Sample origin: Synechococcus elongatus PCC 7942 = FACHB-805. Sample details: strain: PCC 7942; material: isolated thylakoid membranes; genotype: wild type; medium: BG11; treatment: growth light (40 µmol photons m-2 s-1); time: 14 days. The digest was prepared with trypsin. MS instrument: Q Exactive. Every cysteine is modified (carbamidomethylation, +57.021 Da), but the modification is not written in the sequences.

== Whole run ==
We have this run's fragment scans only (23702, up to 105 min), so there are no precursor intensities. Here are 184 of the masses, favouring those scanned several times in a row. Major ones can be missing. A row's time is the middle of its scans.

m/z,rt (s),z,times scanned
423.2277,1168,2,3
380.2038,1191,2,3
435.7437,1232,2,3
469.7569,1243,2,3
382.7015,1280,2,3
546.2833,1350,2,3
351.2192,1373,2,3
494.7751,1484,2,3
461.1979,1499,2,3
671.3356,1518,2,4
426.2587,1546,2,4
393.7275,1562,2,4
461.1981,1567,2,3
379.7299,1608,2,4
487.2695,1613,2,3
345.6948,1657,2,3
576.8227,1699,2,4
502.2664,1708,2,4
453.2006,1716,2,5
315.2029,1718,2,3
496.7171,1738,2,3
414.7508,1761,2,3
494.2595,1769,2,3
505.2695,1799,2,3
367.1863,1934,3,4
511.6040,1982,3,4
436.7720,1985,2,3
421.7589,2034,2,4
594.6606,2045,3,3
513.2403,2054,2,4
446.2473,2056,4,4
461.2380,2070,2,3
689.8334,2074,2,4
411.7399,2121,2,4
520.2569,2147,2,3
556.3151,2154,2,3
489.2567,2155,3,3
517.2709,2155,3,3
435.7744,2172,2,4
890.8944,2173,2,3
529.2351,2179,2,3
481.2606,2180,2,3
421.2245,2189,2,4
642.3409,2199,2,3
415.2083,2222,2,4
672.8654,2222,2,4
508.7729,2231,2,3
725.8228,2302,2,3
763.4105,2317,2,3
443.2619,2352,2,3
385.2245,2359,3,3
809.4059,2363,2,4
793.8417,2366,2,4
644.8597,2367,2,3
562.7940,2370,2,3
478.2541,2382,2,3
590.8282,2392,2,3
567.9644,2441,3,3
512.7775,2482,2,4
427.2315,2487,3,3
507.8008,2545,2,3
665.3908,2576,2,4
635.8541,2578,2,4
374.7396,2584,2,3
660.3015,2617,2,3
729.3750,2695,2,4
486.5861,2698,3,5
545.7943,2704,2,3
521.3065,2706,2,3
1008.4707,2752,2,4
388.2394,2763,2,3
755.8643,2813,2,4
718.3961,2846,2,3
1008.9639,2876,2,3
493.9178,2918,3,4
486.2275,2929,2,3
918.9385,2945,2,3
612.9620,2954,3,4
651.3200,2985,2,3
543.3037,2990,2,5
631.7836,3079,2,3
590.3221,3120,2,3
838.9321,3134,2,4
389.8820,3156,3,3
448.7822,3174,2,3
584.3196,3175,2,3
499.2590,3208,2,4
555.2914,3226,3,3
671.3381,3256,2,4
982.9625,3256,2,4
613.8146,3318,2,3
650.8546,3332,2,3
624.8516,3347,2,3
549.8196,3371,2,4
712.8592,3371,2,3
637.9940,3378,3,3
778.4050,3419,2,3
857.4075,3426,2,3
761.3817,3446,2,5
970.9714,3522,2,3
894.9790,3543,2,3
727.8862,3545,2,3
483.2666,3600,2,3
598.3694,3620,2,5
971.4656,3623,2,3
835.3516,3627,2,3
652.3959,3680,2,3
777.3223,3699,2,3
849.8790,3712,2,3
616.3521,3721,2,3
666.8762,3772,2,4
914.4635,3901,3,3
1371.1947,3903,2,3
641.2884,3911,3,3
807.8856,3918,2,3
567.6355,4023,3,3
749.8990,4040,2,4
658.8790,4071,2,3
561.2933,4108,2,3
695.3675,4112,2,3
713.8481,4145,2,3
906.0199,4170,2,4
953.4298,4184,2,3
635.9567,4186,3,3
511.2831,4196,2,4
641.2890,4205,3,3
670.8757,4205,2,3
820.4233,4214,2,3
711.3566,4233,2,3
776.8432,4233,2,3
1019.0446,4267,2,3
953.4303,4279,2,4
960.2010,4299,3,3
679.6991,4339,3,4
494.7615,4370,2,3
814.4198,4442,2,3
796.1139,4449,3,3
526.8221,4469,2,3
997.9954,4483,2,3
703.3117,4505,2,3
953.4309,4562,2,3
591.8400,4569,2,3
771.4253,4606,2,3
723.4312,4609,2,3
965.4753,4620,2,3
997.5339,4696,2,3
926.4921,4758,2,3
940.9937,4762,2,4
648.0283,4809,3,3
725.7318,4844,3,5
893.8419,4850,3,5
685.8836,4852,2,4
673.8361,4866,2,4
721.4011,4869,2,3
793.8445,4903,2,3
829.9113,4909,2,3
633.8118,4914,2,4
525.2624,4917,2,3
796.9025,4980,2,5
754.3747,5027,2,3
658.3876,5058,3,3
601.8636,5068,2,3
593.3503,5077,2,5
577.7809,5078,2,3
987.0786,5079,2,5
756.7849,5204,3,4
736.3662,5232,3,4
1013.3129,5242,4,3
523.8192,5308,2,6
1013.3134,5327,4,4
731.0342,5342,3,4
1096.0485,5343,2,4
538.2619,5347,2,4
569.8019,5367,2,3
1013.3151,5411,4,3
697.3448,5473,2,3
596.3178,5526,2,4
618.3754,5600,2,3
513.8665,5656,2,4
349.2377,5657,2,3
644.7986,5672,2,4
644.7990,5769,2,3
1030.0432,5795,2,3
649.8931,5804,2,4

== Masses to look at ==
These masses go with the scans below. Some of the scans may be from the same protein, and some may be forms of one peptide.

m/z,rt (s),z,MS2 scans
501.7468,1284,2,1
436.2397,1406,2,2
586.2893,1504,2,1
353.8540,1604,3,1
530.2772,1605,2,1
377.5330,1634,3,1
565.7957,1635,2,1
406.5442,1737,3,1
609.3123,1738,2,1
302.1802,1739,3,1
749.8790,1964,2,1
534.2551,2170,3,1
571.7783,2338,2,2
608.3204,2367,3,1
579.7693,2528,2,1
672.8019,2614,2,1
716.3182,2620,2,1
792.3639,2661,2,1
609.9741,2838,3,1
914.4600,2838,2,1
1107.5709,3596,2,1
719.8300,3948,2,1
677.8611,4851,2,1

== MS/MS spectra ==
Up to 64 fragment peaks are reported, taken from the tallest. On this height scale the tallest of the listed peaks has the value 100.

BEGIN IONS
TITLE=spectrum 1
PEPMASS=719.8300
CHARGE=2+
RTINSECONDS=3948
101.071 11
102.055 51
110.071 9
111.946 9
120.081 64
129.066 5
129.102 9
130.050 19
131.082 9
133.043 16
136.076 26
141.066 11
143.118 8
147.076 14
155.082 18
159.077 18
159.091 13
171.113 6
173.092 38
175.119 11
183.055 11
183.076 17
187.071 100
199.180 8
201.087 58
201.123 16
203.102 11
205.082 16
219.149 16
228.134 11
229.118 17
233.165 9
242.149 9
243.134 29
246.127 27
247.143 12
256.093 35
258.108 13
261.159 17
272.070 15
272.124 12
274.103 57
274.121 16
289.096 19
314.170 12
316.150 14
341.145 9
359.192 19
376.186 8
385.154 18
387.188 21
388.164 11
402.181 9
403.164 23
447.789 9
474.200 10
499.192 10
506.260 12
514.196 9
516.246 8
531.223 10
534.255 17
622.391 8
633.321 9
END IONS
Marked peaks: no assignments
First choice: not identified

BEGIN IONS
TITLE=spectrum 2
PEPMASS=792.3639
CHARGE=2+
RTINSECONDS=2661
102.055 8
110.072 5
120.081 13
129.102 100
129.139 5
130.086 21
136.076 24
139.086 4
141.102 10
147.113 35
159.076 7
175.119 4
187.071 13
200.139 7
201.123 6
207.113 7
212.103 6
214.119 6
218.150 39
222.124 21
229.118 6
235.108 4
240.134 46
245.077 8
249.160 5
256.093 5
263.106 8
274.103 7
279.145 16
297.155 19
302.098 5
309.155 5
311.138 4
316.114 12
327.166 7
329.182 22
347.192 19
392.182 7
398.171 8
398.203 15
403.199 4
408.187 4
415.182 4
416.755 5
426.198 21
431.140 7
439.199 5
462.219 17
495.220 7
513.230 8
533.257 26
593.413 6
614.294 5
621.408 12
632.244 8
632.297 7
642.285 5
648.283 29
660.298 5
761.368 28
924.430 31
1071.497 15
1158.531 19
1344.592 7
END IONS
Marked peaks: 147.113 = y1, 218.150 = y2, 347.192 = y3, 462.219 = y4, 533.257 = y5, 648.283 = y6, 761.368 = y7, 924.430 = y8, 1071.497 = y9, 1158.531 = y10, 1344.592 = y12, 240.134 = b2, 297.155 = b3, 426.198 = b4, 513.230 = b5, 660.298 = b6, 129.102 = y1-18, 130.086 = y1-17, 200.139 = y2-18, 201.123 = y2-17, 329.182 = y3-18, 222.124 = b2-18, 279.145 = b3-18, 408.187 = b4-18, 495.220 = b5-18, 642.285 = b6-18, 398.203 = a4, 159.076 = int(GE-28), 187.071 = int(GE), 207.113 = int(SF-28), 229.118 = int(LD), 235.108 = int(SF), 245.077 = int(DE), 256.093 = int(GES-18), 274.103 = int(GES), 302.098 = int(DAD), 311.138 = int(FY), 316.114 = int(ADE), 392.182 = int(YLD), 398.171 = int(SFY), 415.182 = int(LDAD), 431.140 = int(DADE), 102.055 = Imm-E, 120.081 = Imm-F, 136.076 = Imm-Y
First choice: (pyro)-QKGESFYLDADEAK - high, 99%

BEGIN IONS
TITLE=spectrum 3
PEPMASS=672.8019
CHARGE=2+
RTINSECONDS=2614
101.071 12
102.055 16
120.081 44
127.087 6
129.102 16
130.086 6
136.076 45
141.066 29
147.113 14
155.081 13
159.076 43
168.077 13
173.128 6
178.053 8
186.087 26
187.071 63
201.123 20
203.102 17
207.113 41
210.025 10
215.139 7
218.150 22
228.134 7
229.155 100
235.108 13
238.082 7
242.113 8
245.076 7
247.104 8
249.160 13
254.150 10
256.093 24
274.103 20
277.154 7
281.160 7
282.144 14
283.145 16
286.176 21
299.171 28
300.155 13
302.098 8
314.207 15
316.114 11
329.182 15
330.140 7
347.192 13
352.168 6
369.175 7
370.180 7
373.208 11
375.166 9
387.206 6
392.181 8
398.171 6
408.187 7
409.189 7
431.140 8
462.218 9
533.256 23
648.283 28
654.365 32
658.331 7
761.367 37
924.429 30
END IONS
Against scan 2, this peptide measures about 239.12 Da lighter. Recurring here: scan 2's y1, y2, y3, y4, y5, y6, y7 and y8. Shifted by that mass: scan 2's b4 to 187.071 (b2 here), b5 to 274.103 (b3 here).
Marked peaks: 147.113 = y1, 218.150 = y2, 347.192 = y3, 462.218 = y4, 533.256 = y5, 648.283 = y6, 761.367 = y7, 924.429 = y8, 187.071 = b2, 274.103 = b3, 129.102 = y1-18, 130.086 = y1-17, 201.123 = y2-17, 329.182 = y3-18, 256.093 = b3-18, 159.076 = a2, 207.113 = int(SF-28), 235.108 = int(SF), 245.076 = int(DE), 249.160 = int(YL-28), 277.154 = int(YL), 300.155 = int(LDA), 302.098 = int(DAD), 316.114 = int(ADE), 392.181 = int(YLD), 398.171 = int(SFY), 431.140 = int(DADE), 102.055 = Imm-E, 120.081 = Imm-F, 136.076 = Imm-Y
First choice: GESFYLDADEAK - high, 99%

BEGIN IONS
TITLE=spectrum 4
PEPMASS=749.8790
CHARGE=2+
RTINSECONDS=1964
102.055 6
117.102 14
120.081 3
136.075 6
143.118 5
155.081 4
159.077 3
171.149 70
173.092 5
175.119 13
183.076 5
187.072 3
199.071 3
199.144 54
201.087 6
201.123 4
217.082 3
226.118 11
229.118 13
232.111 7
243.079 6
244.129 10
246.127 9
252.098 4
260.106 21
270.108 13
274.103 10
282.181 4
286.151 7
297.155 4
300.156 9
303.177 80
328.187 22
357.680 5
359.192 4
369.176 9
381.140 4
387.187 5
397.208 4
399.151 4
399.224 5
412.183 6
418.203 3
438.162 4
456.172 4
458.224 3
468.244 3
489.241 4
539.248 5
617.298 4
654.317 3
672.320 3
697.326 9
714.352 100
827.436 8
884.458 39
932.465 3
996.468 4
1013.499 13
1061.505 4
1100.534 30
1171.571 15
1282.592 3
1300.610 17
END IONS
Marked peaks: 175.119 = y1, 303.177 = y2, 418.203 = y3, 489.241 = y4, 617.298 = y5, 714.352 = y6, 827.436 = y7, 884.458 = y8, 1013.499 = y9, 1100.534 = y10, 1171.571 = y11, 1300.610 = y12, 199.144 = b2, 328.187 = b3, 399.224 = b4, 672.320 = b7, 286.151 = y2-17, 697.326 = y6-17, 996.468 = y9-17, 1282.592 = y12-18, 468.244 = b5-18, 171.149 = a2, 159.077 = int(AS), 173.092 = int(EA-28), 183.076 = int(EA-18), 187.072 = int(EG), 199.071 = int(SE-18), 201.087 = int(EA), 201.123 = int(VE-28), 217.082 = int(SE), 226.118 = int(PQ), 229.118 = int(VE), 274.103 = int(SEG), 297.155 = int(PQA), 300.156 = int(VEA), 387.187 = int(VEAS), 397.208 = int(EGLP), 412.183 = int(PQAD), 102.055 = Imm-E
First choice: VVEASEGLPQADQR - high, 99%

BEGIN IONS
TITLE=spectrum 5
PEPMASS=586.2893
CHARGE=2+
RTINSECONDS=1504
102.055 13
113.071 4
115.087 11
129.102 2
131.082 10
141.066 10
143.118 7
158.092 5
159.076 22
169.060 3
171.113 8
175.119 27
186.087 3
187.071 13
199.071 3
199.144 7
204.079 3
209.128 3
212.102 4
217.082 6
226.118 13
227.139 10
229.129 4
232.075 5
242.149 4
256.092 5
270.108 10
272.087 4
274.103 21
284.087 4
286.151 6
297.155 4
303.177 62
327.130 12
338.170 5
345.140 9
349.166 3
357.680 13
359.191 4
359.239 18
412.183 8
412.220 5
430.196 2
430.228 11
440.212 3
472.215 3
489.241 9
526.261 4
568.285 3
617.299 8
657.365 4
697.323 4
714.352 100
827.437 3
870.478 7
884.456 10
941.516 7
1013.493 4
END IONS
Relative to scan 4, the neutral mass is about 327.18 Da lighter. Recurring here: scan 4's y1, y2, y4, y5, y6, y7, y8 and y9. Shifted by that mass: that scan's b7 to 345.140 (b4 here).
Marked peaks: 175.119 = y1, 303.177 = y2, 489.241 = y4, 617.299 = y5, 714.352 = y6, 357.680 = y6^2, 827.437 = y7, 884.456 = y8, 1013.493 = y9, 159.076 = b2, 345.140 = b4, 158.092 = y1-17, 286.151 = y2-17, 472.215 = y4-17, 697.323 = y6-17, 349.166 = y6-17^2, 141.066 = b2-18, 270.108 = b3-18, 327.130 = b4-18, 440.212 = b5-18, 131.082 = a2, 143.118 = int(GL-28), 169.060 = int(EG-18), 171.113 = int(GL), 187.071 = int(EG), 199.071 = int(SE-18), 217.082 = int(SE), 226.118 = int(PQ), 256.092 = int(SEG-18), 274.103 = int(SEG), 297.155 = int(PQA), 412.183 = int(PQAD), 102.055 = Imm-E
First choice: ASEGLPQADQR - high, 99%

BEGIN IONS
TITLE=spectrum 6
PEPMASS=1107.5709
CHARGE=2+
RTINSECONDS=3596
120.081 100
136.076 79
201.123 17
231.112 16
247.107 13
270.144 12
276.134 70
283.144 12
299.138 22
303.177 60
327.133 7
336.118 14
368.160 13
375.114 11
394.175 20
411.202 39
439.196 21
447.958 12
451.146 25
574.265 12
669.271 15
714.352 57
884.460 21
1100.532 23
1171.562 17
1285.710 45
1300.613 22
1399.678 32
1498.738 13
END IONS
Compared with scan 4, the neutral mass is about 715.38 Da heavier. Recurring here: that scan's y2, y6, y8, y10, y11 and y12.
Marked peaks: 303.177 = y2, 714.352 = y6, 884.460 = y8, 1100.532 = y10, 1171.562 = y11, 1300.613 = y12, 1399.678 = y13, 1498.738 = y14
First choice: VSSLSLEVVEASEGLPQADQR - fairly high, 90%

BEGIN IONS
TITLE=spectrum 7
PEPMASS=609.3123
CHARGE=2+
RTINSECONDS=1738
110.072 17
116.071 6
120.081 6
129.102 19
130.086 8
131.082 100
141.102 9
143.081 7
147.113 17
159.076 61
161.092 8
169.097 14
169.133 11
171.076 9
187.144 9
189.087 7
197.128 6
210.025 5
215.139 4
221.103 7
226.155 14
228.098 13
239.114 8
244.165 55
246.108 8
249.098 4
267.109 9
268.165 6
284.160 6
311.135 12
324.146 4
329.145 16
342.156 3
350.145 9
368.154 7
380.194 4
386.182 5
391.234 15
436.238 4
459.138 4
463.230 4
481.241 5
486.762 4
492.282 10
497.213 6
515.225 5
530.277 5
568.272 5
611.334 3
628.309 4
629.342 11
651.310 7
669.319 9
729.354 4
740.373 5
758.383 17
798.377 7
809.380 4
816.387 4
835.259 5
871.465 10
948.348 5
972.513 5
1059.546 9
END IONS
Marked peaks: 147.113 = y1, 244.165 = y2, 391.234 = y3, 492.282 = y4, 629.342 = y5, 758.383 = y6, 871.465 = y7, 436.238 = y7^2, 972.513 = y8, 486.762 = y8^2, 1059.546 = y9, 530.277 = y9^2, 159.076 = b2, 246.108 = b3, 129.102 = y1-18, 130.086 = y1-17, 226.155 = y2-18, 611.334 = y5-18, 740.373 = y6-18, 228.098 = b3-18, 329.145 = b4-18, 809.380 = b8-18, 131.082 = a2, 161.092 = int(ST-28), 171.076 = int(ST-18), 187.144 = int(TI-28), 189.087 = int(ST), 197.128 = int(TI-18), 215.139 = int(TI), 221.103 = int(HT-18), 239.114 = int(HT), 249.098 = int(EH-18), 267.109 = int(EH), 350.145 = int(EHT-18), 368.154 = int(EHT), 380.194 = int(IEH), 386.182 = int(HTF), 481.241 = int(TIEH), 515.225 = int(EHTF), 110.072 = Imm-H, 120.081 = Imm-F
First choice: SASTIEHTFPK - high, 99%

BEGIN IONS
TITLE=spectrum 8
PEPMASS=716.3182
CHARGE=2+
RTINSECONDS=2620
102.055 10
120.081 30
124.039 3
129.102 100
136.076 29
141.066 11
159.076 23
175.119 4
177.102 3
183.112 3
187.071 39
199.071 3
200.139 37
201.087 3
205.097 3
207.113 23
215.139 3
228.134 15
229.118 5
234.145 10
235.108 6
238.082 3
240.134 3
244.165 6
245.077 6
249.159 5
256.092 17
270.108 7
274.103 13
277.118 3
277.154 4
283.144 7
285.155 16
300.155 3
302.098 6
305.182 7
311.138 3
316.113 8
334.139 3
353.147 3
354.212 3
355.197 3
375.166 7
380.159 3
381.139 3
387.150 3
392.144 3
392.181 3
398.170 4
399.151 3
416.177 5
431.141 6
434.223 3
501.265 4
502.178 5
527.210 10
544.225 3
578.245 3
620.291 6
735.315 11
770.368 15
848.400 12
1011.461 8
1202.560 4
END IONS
Against scan 3, the neutral mass is about 87.03 Da heavier. The peaks in common include that scan's b2 and b3. Moved by the same mass: that scan's y1 to 234.145 (y2 here), y2 to 305.182 (y3 here), y3 to 434.223 (y4 here), y5 to 620.291 (y6 here), y6 to 735.315 (y7 here).
Marked peaks: 234.145 = y2, 305.182 = y3, 434.223 = y4, 620.291 = y6, 735.315 = y7, 848.400 = y8, 1011.461 = y9, 187.071 = b2, 274.103 = b3, 256.092 = b3-18, 159.076 = a2, 300.155 = int(LDA), 302.098 = int(DAD), 316.113 = int(ADE), 380.159 = int(SFY-18), 387.150 = int(ADEA), 392.181 = int(YLD), 398.170 = int(SFY), 431.141 = int(DADE), 527.210 = int(ESFY), 102.055 = Imm-E, 120.081 = Imm-F, 136.076 = Imm-Y
First choice: GESFYLDADEAKS - high, 99%

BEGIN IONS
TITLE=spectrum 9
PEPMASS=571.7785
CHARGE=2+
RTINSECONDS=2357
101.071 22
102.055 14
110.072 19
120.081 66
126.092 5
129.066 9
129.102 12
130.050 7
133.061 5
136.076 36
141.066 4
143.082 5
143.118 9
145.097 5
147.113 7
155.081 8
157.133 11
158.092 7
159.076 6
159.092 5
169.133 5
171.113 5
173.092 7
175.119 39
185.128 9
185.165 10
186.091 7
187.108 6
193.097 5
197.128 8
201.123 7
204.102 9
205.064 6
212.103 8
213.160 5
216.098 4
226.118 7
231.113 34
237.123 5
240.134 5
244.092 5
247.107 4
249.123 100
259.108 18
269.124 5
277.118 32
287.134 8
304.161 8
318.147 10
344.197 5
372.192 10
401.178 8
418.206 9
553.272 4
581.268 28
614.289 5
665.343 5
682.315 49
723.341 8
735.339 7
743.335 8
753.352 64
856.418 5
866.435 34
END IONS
Marked peaks: 175.119 = y1, 304.161 = y2, 418.206 = y3, 581.268 = y4, 682.315 = y5, 753.352 = y6, 866.435 = y7, 277.118 = b2, 158.092 = y1-17, 287.134 = y2-17, 401.178 = y3-17, 735.339 = y6-18, 259.108 = b2-18, 372.192 = b3-18, 102.055 = a1, 249.123 = a2, 145.097 = int(AT-28), 155.081 = int(AT-18), 157.133 = int(LA-28), 173.092 = int(AT), 185.128 = int(LA), 216.098 = int(NE-28), 244.092 = int(NE), 120.081 = Imm-F, 136.076 = Imm-Y
First choice: EFLATYNER - high, 99%

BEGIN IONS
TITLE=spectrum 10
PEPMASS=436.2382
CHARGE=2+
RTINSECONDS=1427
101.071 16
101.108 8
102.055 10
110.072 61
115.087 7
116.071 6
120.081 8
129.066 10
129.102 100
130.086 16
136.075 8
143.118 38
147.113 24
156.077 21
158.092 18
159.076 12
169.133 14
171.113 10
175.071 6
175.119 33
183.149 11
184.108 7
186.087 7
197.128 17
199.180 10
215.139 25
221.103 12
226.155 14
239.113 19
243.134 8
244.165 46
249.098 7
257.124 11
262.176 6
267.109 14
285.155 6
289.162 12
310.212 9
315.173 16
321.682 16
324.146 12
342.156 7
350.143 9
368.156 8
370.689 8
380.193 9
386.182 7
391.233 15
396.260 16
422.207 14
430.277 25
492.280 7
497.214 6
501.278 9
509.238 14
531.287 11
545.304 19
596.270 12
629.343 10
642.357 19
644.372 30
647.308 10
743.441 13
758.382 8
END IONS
Relative to scan 7, this peptide measures about 346.15 Da lighter. Recurring here: scan 7's y1, y2, y3, y4, y5 and y6.
Marked peaks: 147.113 = y1, 244.165 = y2, 391.233 = y3, 492.280 = y4, 629.343 = y5, 315.173 = y5^2, 758.382 = y6, 243.134 = b2, 380.193 = b3, 129.102 = y1-18, 130.086 = y1-17, 226.155 = y2-18, 370.689 = y6-18^2, 215.139 = a2, 350.143 = int(EHT-18), 368.156 = int(EHT), 386.182 = int(HTF), 101.108 = Imm-K, 102.055 = Imm-E, 110.072 = Imm-H, 120.081 = Imm-F
First choice: IEHTFPK - high, 99%

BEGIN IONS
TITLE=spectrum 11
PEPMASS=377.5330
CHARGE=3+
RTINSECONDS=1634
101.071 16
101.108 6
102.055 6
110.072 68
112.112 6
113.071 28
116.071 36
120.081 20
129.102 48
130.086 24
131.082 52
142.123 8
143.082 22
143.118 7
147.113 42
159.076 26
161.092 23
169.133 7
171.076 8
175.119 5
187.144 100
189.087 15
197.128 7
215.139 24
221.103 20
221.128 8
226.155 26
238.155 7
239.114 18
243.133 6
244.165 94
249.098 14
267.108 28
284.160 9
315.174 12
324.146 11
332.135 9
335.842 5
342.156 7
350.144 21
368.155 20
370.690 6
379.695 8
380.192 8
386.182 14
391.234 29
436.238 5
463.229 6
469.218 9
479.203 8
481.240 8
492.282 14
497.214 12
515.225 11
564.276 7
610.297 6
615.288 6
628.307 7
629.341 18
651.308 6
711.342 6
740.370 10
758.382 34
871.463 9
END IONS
Relative to scan 7, the neutral mass is about 87.03 Da lighter. The peaks in common include that scan's y1, y2, y3, y4, y5, y6, y7 and y7^2. Shifted by that mass: scan 7's b3 to 159.076 (b2 here).
Marked peaks: 147.113 = y1, 244.165 = y2, 391.234 = y3, 492.282 = y4, 629.341 = y5, 315.174 = y5^2, 758.382 = y6, 379.695 = y6^2, 871.463 = y7, 436.238 = y7^2, 159.076 = b2, 129.102 = y1-18, 130.086 = y1-17, 226.155 = y2-18, 131.082 = a2, 161.092 = int(ST-28), 171.076 = int(ST-18), 187.144 = int(TI-28), 189.087 = int(ST), 197.128 = int(TI-18), 215.139 = int(TI), 221.103 = int(HT-18), 239.114 = int(HT), 243.133 = int(IE), 249.098 = int(EH-18), 267.108 = int(EH), 350.144 = int(EHT-18), 368.155 = int(EHT), 380.192 = int(IEH), 386.182 = int(HTF), 481.240 = int(TIEH), 515.225 = int(EHTF), 101.108 = Imm-K, 102.055 = Imm-E, 110.072 = Imm-H, 120.081 = Imm-F
First choice: ASTIEHTFPK - high, 99%

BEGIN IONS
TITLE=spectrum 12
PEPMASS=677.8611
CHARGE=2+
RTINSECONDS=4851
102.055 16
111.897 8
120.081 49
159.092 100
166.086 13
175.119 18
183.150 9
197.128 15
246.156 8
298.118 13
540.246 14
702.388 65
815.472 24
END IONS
Marked peaks: 175.119 = y1, 246.156 = y2, 702.388 = y6, 815.472 = y7, 540.246 = b4, 197.128 = a2, 102.055 = Imm-E, 159.092 = Imm-W
First choice: (pyro)-QLEWLSQQLAR - medium, 80%

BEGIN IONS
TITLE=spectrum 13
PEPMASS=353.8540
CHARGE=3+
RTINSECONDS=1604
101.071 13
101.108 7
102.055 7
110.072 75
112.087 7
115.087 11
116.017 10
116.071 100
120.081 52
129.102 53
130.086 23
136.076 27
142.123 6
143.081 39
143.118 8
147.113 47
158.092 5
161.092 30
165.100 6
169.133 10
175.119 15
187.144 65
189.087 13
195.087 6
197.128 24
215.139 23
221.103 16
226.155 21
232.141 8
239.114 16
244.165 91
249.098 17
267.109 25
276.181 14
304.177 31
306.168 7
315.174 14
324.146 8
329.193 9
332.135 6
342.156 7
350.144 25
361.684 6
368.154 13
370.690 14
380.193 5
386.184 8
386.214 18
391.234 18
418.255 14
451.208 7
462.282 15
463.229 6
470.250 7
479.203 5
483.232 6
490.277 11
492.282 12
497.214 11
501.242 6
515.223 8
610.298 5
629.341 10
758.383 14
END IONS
Relative to scan 11, the neutral mass is about 71.04 Da lighter. Recurring here: scan 11's y1, y2, y3, y4, y5, y5^2 and y6.
Marked peaks: 147.113 = y1, 244.165 = y2, 391.234 = y3, 492.282 = y4, 629.341 = y5, 315.174 = y5^2, 758.383 = y6, 189.087 = b2, 129.102 = y1-18, 130.086 = y1-17, 226.155 = y2-18, 306.168 = y5-18^2, 370.690 = y6-18^2, 161.092 = a2, 350.144 = int(EHT-18), 368.154 = int(EHT), 380.193 = int(IEH), 386.184 = int(HTF), 483.232 = int(HTFP), 515.223 = int(EHTF), 101.108 = Imm-K, 102.055 = Imm-E, 110.072 = Imm-H, 120.081 = Imm-F
First choice: STIEHTFPK - high, 99%

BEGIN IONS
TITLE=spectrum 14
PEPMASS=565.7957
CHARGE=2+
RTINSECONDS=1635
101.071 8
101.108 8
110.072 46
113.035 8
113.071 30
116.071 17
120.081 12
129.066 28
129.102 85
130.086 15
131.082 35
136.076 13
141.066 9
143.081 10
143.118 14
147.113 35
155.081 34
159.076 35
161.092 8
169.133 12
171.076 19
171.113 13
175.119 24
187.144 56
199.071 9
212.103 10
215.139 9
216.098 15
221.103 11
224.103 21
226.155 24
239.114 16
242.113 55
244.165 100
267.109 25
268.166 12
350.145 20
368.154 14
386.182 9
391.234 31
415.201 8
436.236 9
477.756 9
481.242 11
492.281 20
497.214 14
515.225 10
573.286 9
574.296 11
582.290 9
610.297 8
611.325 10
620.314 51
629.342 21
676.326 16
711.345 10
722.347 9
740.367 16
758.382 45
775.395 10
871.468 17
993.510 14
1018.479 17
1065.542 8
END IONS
The same neutral mass as scan 11, at another charge and at about the same time. Shared peaks include scan 11's y1, y2, y3, y4, y5, y6, y7 and y7^2.
Marked peaks: 147.113 = y1, 244.165 = y2, 391.234 = y3, 492.281 = y4, 629.342 = y5, 758.382 = y6, 871.468 = y7, 436.236 = y7^2, 159.076 = b2, 129.102 = y1-18, 130.086 = y1-17, 226.155 = y2-18, 611.325 = y5-18, 477.756 = y8-18^2, 141.066 = b2-18, 242.113 = b3-18, 722.347 = b7-18, 131.082 = a2, 187.144 = int(TI-28), 215.139 = int(TI), 221.103 = int(HT-18), 239.114 = int(HT), 267.109 = int(EH), 350.145 = int(EHT-18), 368.154 = int(EHT), 386.182 = int(HTF), 481.242 = int(TIEH), 515.225 = int(EHTF), 101.108 = Imm-K, 110.072 = Imm-H, 120.081 = Imm-F
First choice: ASTIEHTFPK - high, 99%

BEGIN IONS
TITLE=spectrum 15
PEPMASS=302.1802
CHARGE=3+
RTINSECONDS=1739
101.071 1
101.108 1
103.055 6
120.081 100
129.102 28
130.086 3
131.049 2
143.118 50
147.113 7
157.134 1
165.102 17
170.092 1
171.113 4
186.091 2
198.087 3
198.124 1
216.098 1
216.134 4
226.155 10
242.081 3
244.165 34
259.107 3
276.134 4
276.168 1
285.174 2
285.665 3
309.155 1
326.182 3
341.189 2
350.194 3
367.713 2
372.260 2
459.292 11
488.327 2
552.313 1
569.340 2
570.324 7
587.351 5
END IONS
Marked peaks: 147.113 = y1, 244.165 = y2, 372.260 = y3, 459.292 = y4, 587.351 = y5, 367.713 = y6^2, 171.113 = b2, 129.102 = y1-18, 130.086 = y1-17, 226.155 = y2-18, 569.340 = y5-18, 570.324 = y5-17, 285.174 = y5-18^2, 285.665 = y5-17^2, 143.118 = a2, 198.087 = int(QS-18), 198.124 = int(SK-18), 216.098 = int(QS), 216.134 = int(SK), 276.134 = int(FQ), 101.071 = Imm-Q, 101.108 = Imm-K, 120.081 = Imm-F
First choice: GLFQSKPK - high, 99%

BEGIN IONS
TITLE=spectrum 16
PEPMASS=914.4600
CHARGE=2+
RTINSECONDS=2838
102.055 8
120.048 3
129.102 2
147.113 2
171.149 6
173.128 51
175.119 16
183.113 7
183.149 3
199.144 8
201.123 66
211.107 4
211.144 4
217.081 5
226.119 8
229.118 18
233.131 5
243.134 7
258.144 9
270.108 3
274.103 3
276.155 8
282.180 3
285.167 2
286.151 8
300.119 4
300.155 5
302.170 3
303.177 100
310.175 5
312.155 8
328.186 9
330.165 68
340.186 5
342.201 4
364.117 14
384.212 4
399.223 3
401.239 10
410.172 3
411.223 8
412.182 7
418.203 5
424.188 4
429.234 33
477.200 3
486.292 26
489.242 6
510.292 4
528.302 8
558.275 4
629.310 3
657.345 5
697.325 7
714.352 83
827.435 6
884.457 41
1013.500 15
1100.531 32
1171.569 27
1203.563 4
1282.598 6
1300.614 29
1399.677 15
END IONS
Relative to scan 4, this peptide measures about 329.16 Da heavier. Shared peaks include scan 4's y4, y6, y7, y8, y9, y10, y11 and y12. Moved by the same mass: that scan's b2 to 528.302 (b5 here), b3 to 657.345 (b6 here).
Marked peaks: 175.119 = y1, 303.177 = y2, 418.203 = y3, 489.242 = y4, 714.352 = y6, 827.435 = y7, 884.457 = y8, 1013.500 = y9, 1100.531 = y10, 1171.569 = y11, 1300.614 = y12, 1399.677 = y13, 201.123 = b2, 330.165 = b3, 429.234 = b4, 528.302 = b5, 657.345 = b6, 285.167 = y2-18, 286.151 = y2-17, 697.325 = y6-17, 1282.598 = y12-18, 183.113 = b2-18, 312.155 = b3-18, 411.223 = b4-18, 510.292 = b5-18, 173.128 = a2, 302.170 = a3, 401.239 = a4, 171.149 = int(VV-28), 183.149 = int(LP-28), 199.144 = int(VV), 211.107 = int(EV-18), 211.144 = int(LP), 217.081 = int(SE), 226.119 = int(PQ), 229.118 = int(EV), 243.134 = int(LE), 274.103 = int(SEG), 300.155 = int(VEA), 310.175 = int(EVV-18), 328.186 = int(EVV), 342.201 = int(LEV), 399.223 = int(VVEA), 412.182 = int(PQAD), 102.055 = Imm-E
First choice: SLEVVEASEGLPQADQR - high, 99%

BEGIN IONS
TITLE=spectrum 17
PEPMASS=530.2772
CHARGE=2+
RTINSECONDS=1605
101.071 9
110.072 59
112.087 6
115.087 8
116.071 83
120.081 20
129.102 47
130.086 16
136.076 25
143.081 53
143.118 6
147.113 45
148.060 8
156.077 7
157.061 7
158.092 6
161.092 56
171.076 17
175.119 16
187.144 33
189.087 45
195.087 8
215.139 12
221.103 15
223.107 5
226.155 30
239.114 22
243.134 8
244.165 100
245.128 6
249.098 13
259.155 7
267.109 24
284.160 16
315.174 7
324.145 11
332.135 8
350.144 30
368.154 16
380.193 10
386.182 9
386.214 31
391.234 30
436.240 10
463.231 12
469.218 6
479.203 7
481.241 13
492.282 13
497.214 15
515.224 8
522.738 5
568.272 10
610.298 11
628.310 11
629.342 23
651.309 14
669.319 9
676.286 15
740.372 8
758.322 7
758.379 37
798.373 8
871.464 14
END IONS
Same neutral mass as scan 13, in a different charge state and at about the same time. Shared peaks include scan 13's b2, y1, y2, y3, y4, y5, y5^2 and y6.
Marked peaks: 147.113 = y1, 244.165 = y2, 391.234 = y3, 492.282 = y4, 629.342 = y5, 315.174 = y5^2, 758.379 = y6, 871.464 = y7, 436.240 = y7^2, 189.087 = b2, 568.272 = b5, 669.319 = b6, 129.102 = y1-18, 130.086 = y1-17, 226.155 = y2-18, 740.372 = y6-18, 171.076 = b2-18, 284.160 = b3-18, 651.309 = b6-18, 798.373 = b7-18, 161.092 = a2, 187.144 = int(TI-28), 215.139 = int(TI), 221.103 = int(HT-18), 239.114 = int(HT), 243.134 = int(IE), 245.128 = int(FP), 249.098 = int(EH-18), 267.109 = int(EH), 350.144 = int(EHT-18), 368.154 = int(EHT), 380.193 = int(IEH), 386.182 = int(HTF), 481.241 = int(TIEH), 515.224 = int(EHTF), 110.072 = Imm-H, 120.081 = Imm-F
First choice: STIEHTFPK - high, 99%

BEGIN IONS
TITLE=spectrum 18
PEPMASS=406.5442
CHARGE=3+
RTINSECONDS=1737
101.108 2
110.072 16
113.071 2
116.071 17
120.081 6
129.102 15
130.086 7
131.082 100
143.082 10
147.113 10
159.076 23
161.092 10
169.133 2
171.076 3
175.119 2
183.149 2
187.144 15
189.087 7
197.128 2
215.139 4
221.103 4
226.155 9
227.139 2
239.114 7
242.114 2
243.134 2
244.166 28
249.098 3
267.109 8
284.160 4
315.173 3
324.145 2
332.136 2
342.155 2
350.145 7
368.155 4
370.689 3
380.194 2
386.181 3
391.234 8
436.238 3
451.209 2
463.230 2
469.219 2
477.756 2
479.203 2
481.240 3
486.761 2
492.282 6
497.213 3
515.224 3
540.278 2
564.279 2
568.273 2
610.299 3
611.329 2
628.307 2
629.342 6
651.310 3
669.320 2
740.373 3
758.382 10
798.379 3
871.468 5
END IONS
The same neutral mass as scan 7, in a different charge state and at about the same time. The peaks in common include that scan's y2, y3, y4, y5, y6, y7, y7^2 and y8^2.
Marked peaks: 147.113 = y1, 244.166 = y2, 391.234 = y3, 492.282 = y4, 629.342 = y5, 315.173 = y5^2, 758.382 = y6, 871.468 = y7, 436.238 = y7^2, 486.761 = y8^2, 159.076 = b2, 129.102 = y1-18, 130.086 = y1-17, 226.155 = y2-18, 227.139 = y2-17, 611.329 = y5-18, 740.373 = y6-18, 370.689 = y6-18^2, 477.756 = y8-18^2, 131.082 = a2, 161.092 = int(ST-28), 171.076 = int(ST-18), 187.144 = int(TI-28), 189.087 = int(ST), 197.128 = int(TI-18), 215.139 = int(TI), 221.103 = int(HT-18), 239.114 = int(HT), 243.134 = int(IE), 249.098 = int(EH-18), 267.109 = int(EH), 350.145 = int(EHT-18), 368.155 = int(EHT), 380.194 = int(IEH), 386.181 = int(HTF), 481.240 = int(TIEH), 515.224 = int(EHTF), 101.108 = Imm-K, 110.072 = Imm-H, 120.081 = Imm-F
First choice: SASTIEHTFPK - high, 99%

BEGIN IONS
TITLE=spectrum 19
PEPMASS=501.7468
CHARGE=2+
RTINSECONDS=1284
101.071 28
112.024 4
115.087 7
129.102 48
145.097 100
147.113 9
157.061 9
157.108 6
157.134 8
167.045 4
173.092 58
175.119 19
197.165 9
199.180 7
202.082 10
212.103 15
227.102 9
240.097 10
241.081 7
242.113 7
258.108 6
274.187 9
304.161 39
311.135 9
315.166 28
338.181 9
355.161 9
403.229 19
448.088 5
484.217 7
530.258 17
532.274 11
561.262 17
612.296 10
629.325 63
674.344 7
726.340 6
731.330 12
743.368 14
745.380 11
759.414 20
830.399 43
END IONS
Marked peaks: 274.187 = y2, 403.229 = y3, 532.274 = y4, 629.325 = y5, 315.166 = y5^2, 743.368 = y6, 830.399 = y7, 173.092 = b2, 612.296 = y5-17, 726.340 = y6-17, 242.113 = b3-18, 145.097 = a2, 202.082 = int(SN), 212.103 = int(NP), 227.102 = int(PE)
First choice: TASNPEERV - high, 99%

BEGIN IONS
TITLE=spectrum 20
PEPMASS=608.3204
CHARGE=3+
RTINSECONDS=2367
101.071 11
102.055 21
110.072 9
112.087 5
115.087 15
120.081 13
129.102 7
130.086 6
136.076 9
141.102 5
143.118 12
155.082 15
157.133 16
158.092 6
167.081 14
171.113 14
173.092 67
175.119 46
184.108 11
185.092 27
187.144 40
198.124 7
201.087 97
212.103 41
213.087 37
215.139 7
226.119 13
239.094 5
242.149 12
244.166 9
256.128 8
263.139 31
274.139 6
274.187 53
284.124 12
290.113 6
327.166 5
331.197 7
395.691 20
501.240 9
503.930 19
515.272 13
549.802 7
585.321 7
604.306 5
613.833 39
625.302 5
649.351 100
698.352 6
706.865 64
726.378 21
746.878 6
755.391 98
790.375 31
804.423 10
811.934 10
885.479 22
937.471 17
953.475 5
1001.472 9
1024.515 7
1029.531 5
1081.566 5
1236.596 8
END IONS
Marked peaks: 175.119 = y1, 274.187 = y2, 885.479 = y8, 549.802 = y10^2, 585.321 = y11^2, 613.833 = y12^2, 649.351 = y13^2, 706.865 = y14^2, 755.391 = y15^2, 503.930 = y15^3, 811.934 = y16^2, 201.087 = b2, 158.092 = y1-17, 1081.566 = y10-17, 698.352 = y14-17^2, 746.878 = y15-17^2, 173.092 = a2, 184.108 = int(PN-28), 185.092 = int(PD-28), 187.144 = int(LT-28), 212.103 = int(PN), 213.087 = int(PD), 215.139 = int(LT), 284.124 = int(PDA), 102.055 = Imm-E, 112.087 = Imm-R-17
First choice: AELPDAGAGRPNLTGEVR - high, 99%

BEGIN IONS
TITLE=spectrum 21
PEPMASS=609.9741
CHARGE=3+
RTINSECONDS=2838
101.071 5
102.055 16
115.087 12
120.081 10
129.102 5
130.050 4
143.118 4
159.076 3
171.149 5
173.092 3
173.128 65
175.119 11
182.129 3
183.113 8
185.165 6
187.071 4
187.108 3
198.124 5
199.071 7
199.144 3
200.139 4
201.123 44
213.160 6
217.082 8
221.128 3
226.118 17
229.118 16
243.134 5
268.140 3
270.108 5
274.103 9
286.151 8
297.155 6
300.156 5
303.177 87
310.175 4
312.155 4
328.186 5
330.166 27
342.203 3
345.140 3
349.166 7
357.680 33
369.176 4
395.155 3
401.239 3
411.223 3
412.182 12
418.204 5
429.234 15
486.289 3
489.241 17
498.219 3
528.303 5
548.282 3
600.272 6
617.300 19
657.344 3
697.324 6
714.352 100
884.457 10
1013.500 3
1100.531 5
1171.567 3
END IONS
The same neutral mass as scan 16, in a different charge state and at about the same time. Recurring here: scan 16's y2, y3, y4, y6, y8, y9, y10 and y11.
Marked peaks: 175.119 = y1, 303.177 = y2, 418.204 = y3, 489.241 = y4, 617.300 = y5, 714.352 = y6, 357.680 = y6^2, 884.457 = y8, 1013.500 = y9, 1100.531 = y10, 1171.567 = y11, 201.123 = b2, 330.166 = b3, 429.234 = b4, 528.303 = b5, 657.344 = b6, 286.151 = y2-17, 600.272 = y5-17, 697.324 = y6-17, 349.166 = y6-17^2, 183.113 = b2-18, 312.155 = b3-18, 411.223 = b4-18, 173.128 = a2, 401.239 = a4, 159.076 = int(AS), 171.149 = int(VV-28), 187.071 = int(EG), 198.124 = int(PQ-28), 199.071 = int(SE-18), 199.144 = int(VV), 217.082 = int(SE), 226.118 = int(PQ), 229.118 = int(EV), 243.134 = int(LE), 274.103 = int(SEG), 297.155 = int(PQA), 300.156 = int(VEA), 310.175 = int(EVV-18), 328.186 = int(EVV), 342.203 = int(LEV), 345.140 = int(ASEG), 412.182 = int(PQAD), 101.071 = Imm-Q, 102.055 = Imm-E
First choice: SLEVVEASEGLPQADQR - high, 99%

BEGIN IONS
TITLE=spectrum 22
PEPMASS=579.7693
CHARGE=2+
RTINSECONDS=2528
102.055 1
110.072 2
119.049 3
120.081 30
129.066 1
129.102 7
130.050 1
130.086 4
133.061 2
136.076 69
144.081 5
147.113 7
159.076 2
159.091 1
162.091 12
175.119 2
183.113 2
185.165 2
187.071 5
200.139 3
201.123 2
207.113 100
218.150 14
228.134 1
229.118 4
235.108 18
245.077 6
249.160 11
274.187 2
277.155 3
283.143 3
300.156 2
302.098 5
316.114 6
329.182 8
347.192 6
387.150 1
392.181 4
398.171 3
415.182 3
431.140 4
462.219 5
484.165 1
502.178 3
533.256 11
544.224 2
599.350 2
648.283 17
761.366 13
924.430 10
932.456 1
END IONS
Relative to scan 3, this peptide measures about 186.07 Da lighter. Recurring here: that scan's y1, y2, y3, y4, y5, y6, y7 and y8.
Marked peaks: 147.113 = y1, 218.150 = y2, 347.192 = y3, 462.219 = y4, 533.256 = y5, 648.283 = y6, 761.366 = y7, 924.430 = y8, 235.108 = b2, 398.171 = b3, 129.102 = y1-18, 130.086 = y1-17, 200.139 = y2-18, 201.123 = y2-17, 329.182 = y3-18, 207.113 = a2, 159.076 = int(DA-28), 187.071 = int(DA), 229.118 = int(LD), 245.077 = int(DE), 249.160 = int(YL-28), 277.155 = int(YL), 300.156 = int(LDA), 302.098 = int(DAD), 316.114 = int(ADE), 387.150 = int(ADEA), 392.181 = int(YLD), 415.182 = int(LDAD), 431.140 = int(DADE), 102.055 = Imm-E, 120.081 = Imm-F, 136.076 = Imm-Y
First choice: SFYLDADEAK - high, 99%

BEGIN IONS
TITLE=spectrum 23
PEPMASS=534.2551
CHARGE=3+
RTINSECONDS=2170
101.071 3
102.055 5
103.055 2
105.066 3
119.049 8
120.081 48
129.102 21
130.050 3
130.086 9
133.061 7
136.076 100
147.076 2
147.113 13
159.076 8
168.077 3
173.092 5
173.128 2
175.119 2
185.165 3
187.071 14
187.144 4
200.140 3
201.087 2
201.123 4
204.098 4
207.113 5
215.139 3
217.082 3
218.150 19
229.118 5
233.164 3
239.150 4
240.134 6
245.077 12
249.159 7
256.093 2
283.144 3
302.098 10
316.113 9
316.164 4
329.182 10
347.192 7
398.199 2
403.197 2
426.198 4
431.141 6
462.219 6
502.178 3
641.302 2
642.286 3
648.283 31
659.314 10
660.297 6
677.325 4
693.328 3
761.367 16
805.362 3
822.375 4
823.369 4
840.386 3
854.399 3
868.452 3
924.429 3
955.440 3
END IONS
Against scan 2, the neutral mass is about 17.03 Da heavier. The peaks in common include scan 2's y1, y2, y3, y4, y6, y7 and y8. Moved by the same mass: that scan's b6 to 677.325.
Marked peaks: 147.113 = y1, 218.150 = y2, 347.192 = y3, 462.219 = y4, 648.283 = y6, 761.367 = y7, 924.429 = y8, 677.325 = b6, 840.386 = b7, 129.102 = y1-18, 130.086 = y1-17, 200.140 = y2-18, 201.123 = y2-17, 329.182 = y3-18, 239.150 = b2-18, 240.134 = b2-17, 120.081 = b2-18^2, 426.198 = b4-17, 659.314 = b6-18, 660.297 = b6-17, 822.375 = b7-18, 823.369 = b7-17, 101.071 = a1, 159.076 = int(GE-28), 173.092 = int(EA-28), 187.071 = int(GE), 201.087 = int(EA), 217.082 = int(ES), 229.118 = int(LD), 245.077 = int(DE), 302.098 = int(DAD), 316.113 = int(ADE), 431.141 = int(DADE), 102.055 = Imm-E, 136.076 = Imm-Y
First choice: QKGESFYLDADEAK - high, 99%

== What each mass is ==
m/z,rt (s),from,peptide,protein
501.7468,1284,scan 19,TASNPEERV,Uncharacterized protein (Q31PZ5)
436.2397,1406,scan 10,IEHTFPK,Uncharacterized protein (Q31PZ5)
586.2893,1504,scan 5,ASEGLPQADQR,Uncharacterized protein (Q31PZ5)
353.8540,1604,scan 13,STIEHTFPK,Uncharacterized protein (Q31PZ5)
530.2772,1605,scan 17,STIEHTFPK,Uncharacterized protein (Q31PZ5)
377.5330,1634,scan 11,ASTIEHTFPK,Uncharacterized protein (Q31PZ5)
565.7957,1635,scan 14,ASTIEHTFPK,Uncharacterized protein (Q31PZ5)
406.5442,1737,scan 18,SASTIEHTFPK,Uncharacterized protein (Q31PZ5)
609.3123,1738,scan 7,SASTIEHTFPK,Uncharacterized protein (Q31PZ5)
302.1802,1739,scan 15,GLFQSKPK,Uncharacterized protein (Q31PZ5)
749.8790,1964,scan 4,VVEASEGLPQADQR,Uncharacterized protein (Q31PZ5)
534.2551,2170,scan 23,QKGESFYLDADEAK,Uncharacterized protein (Q31PZ5)
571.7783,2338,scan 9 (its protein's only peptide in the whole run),EFLATYNER,ATPase (Q31RV9) (rests on one peptide)
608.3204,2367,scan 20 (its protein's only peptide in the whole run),AELPDAGAGRPNLTGEVR,DUF2231 domain-containing protein (Q31RT7) (rests on one peptide)
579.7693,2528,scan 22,SFYLDADEAK,Uncharacterized protein (Q31PZ5)
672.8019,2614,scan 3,GESFYLDADEAK,Uncharacterized protein (Q31PZ5)
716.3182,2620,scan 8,GESFYLDADEAKS,Uncharacterized protein (Q31PZ5)
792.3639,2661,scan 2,(pyro)-QKGESFYLDADEAK,Uncharacterized protein (Q31PZ5)
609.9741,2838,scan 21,SLEVVEASEGLPQADQR,Uncharacterized protein (Q31PZ5)
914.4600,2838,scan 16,SLEVVEASEGLPQADQR,Uncharacterized protein (Q31PZ5)
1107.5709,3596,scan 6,VSSLSLEVVEASEGLPQADQR,Uncharacterized protein (Q31PZ5)
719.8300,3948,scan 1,unknown,-
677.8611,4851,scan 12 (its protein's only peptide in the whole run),(pyro)-QLEWLSQQLAR (uncertain),"minC, if the peptide is right (rests on one peptide)"

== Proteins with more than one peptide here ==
- Scans 2, 3, 4, 5, 6, 7, 8, 10, 11, 13, 14, 15, 16, 17, 18, 19, 21, 22 and 23: 14 peptides of Uncharacterized protein (Synpcc7942_0843, Q31PZ5). These scans cover residues 7-14, 23-37, 46-65 and 70-90 of its 143 residues.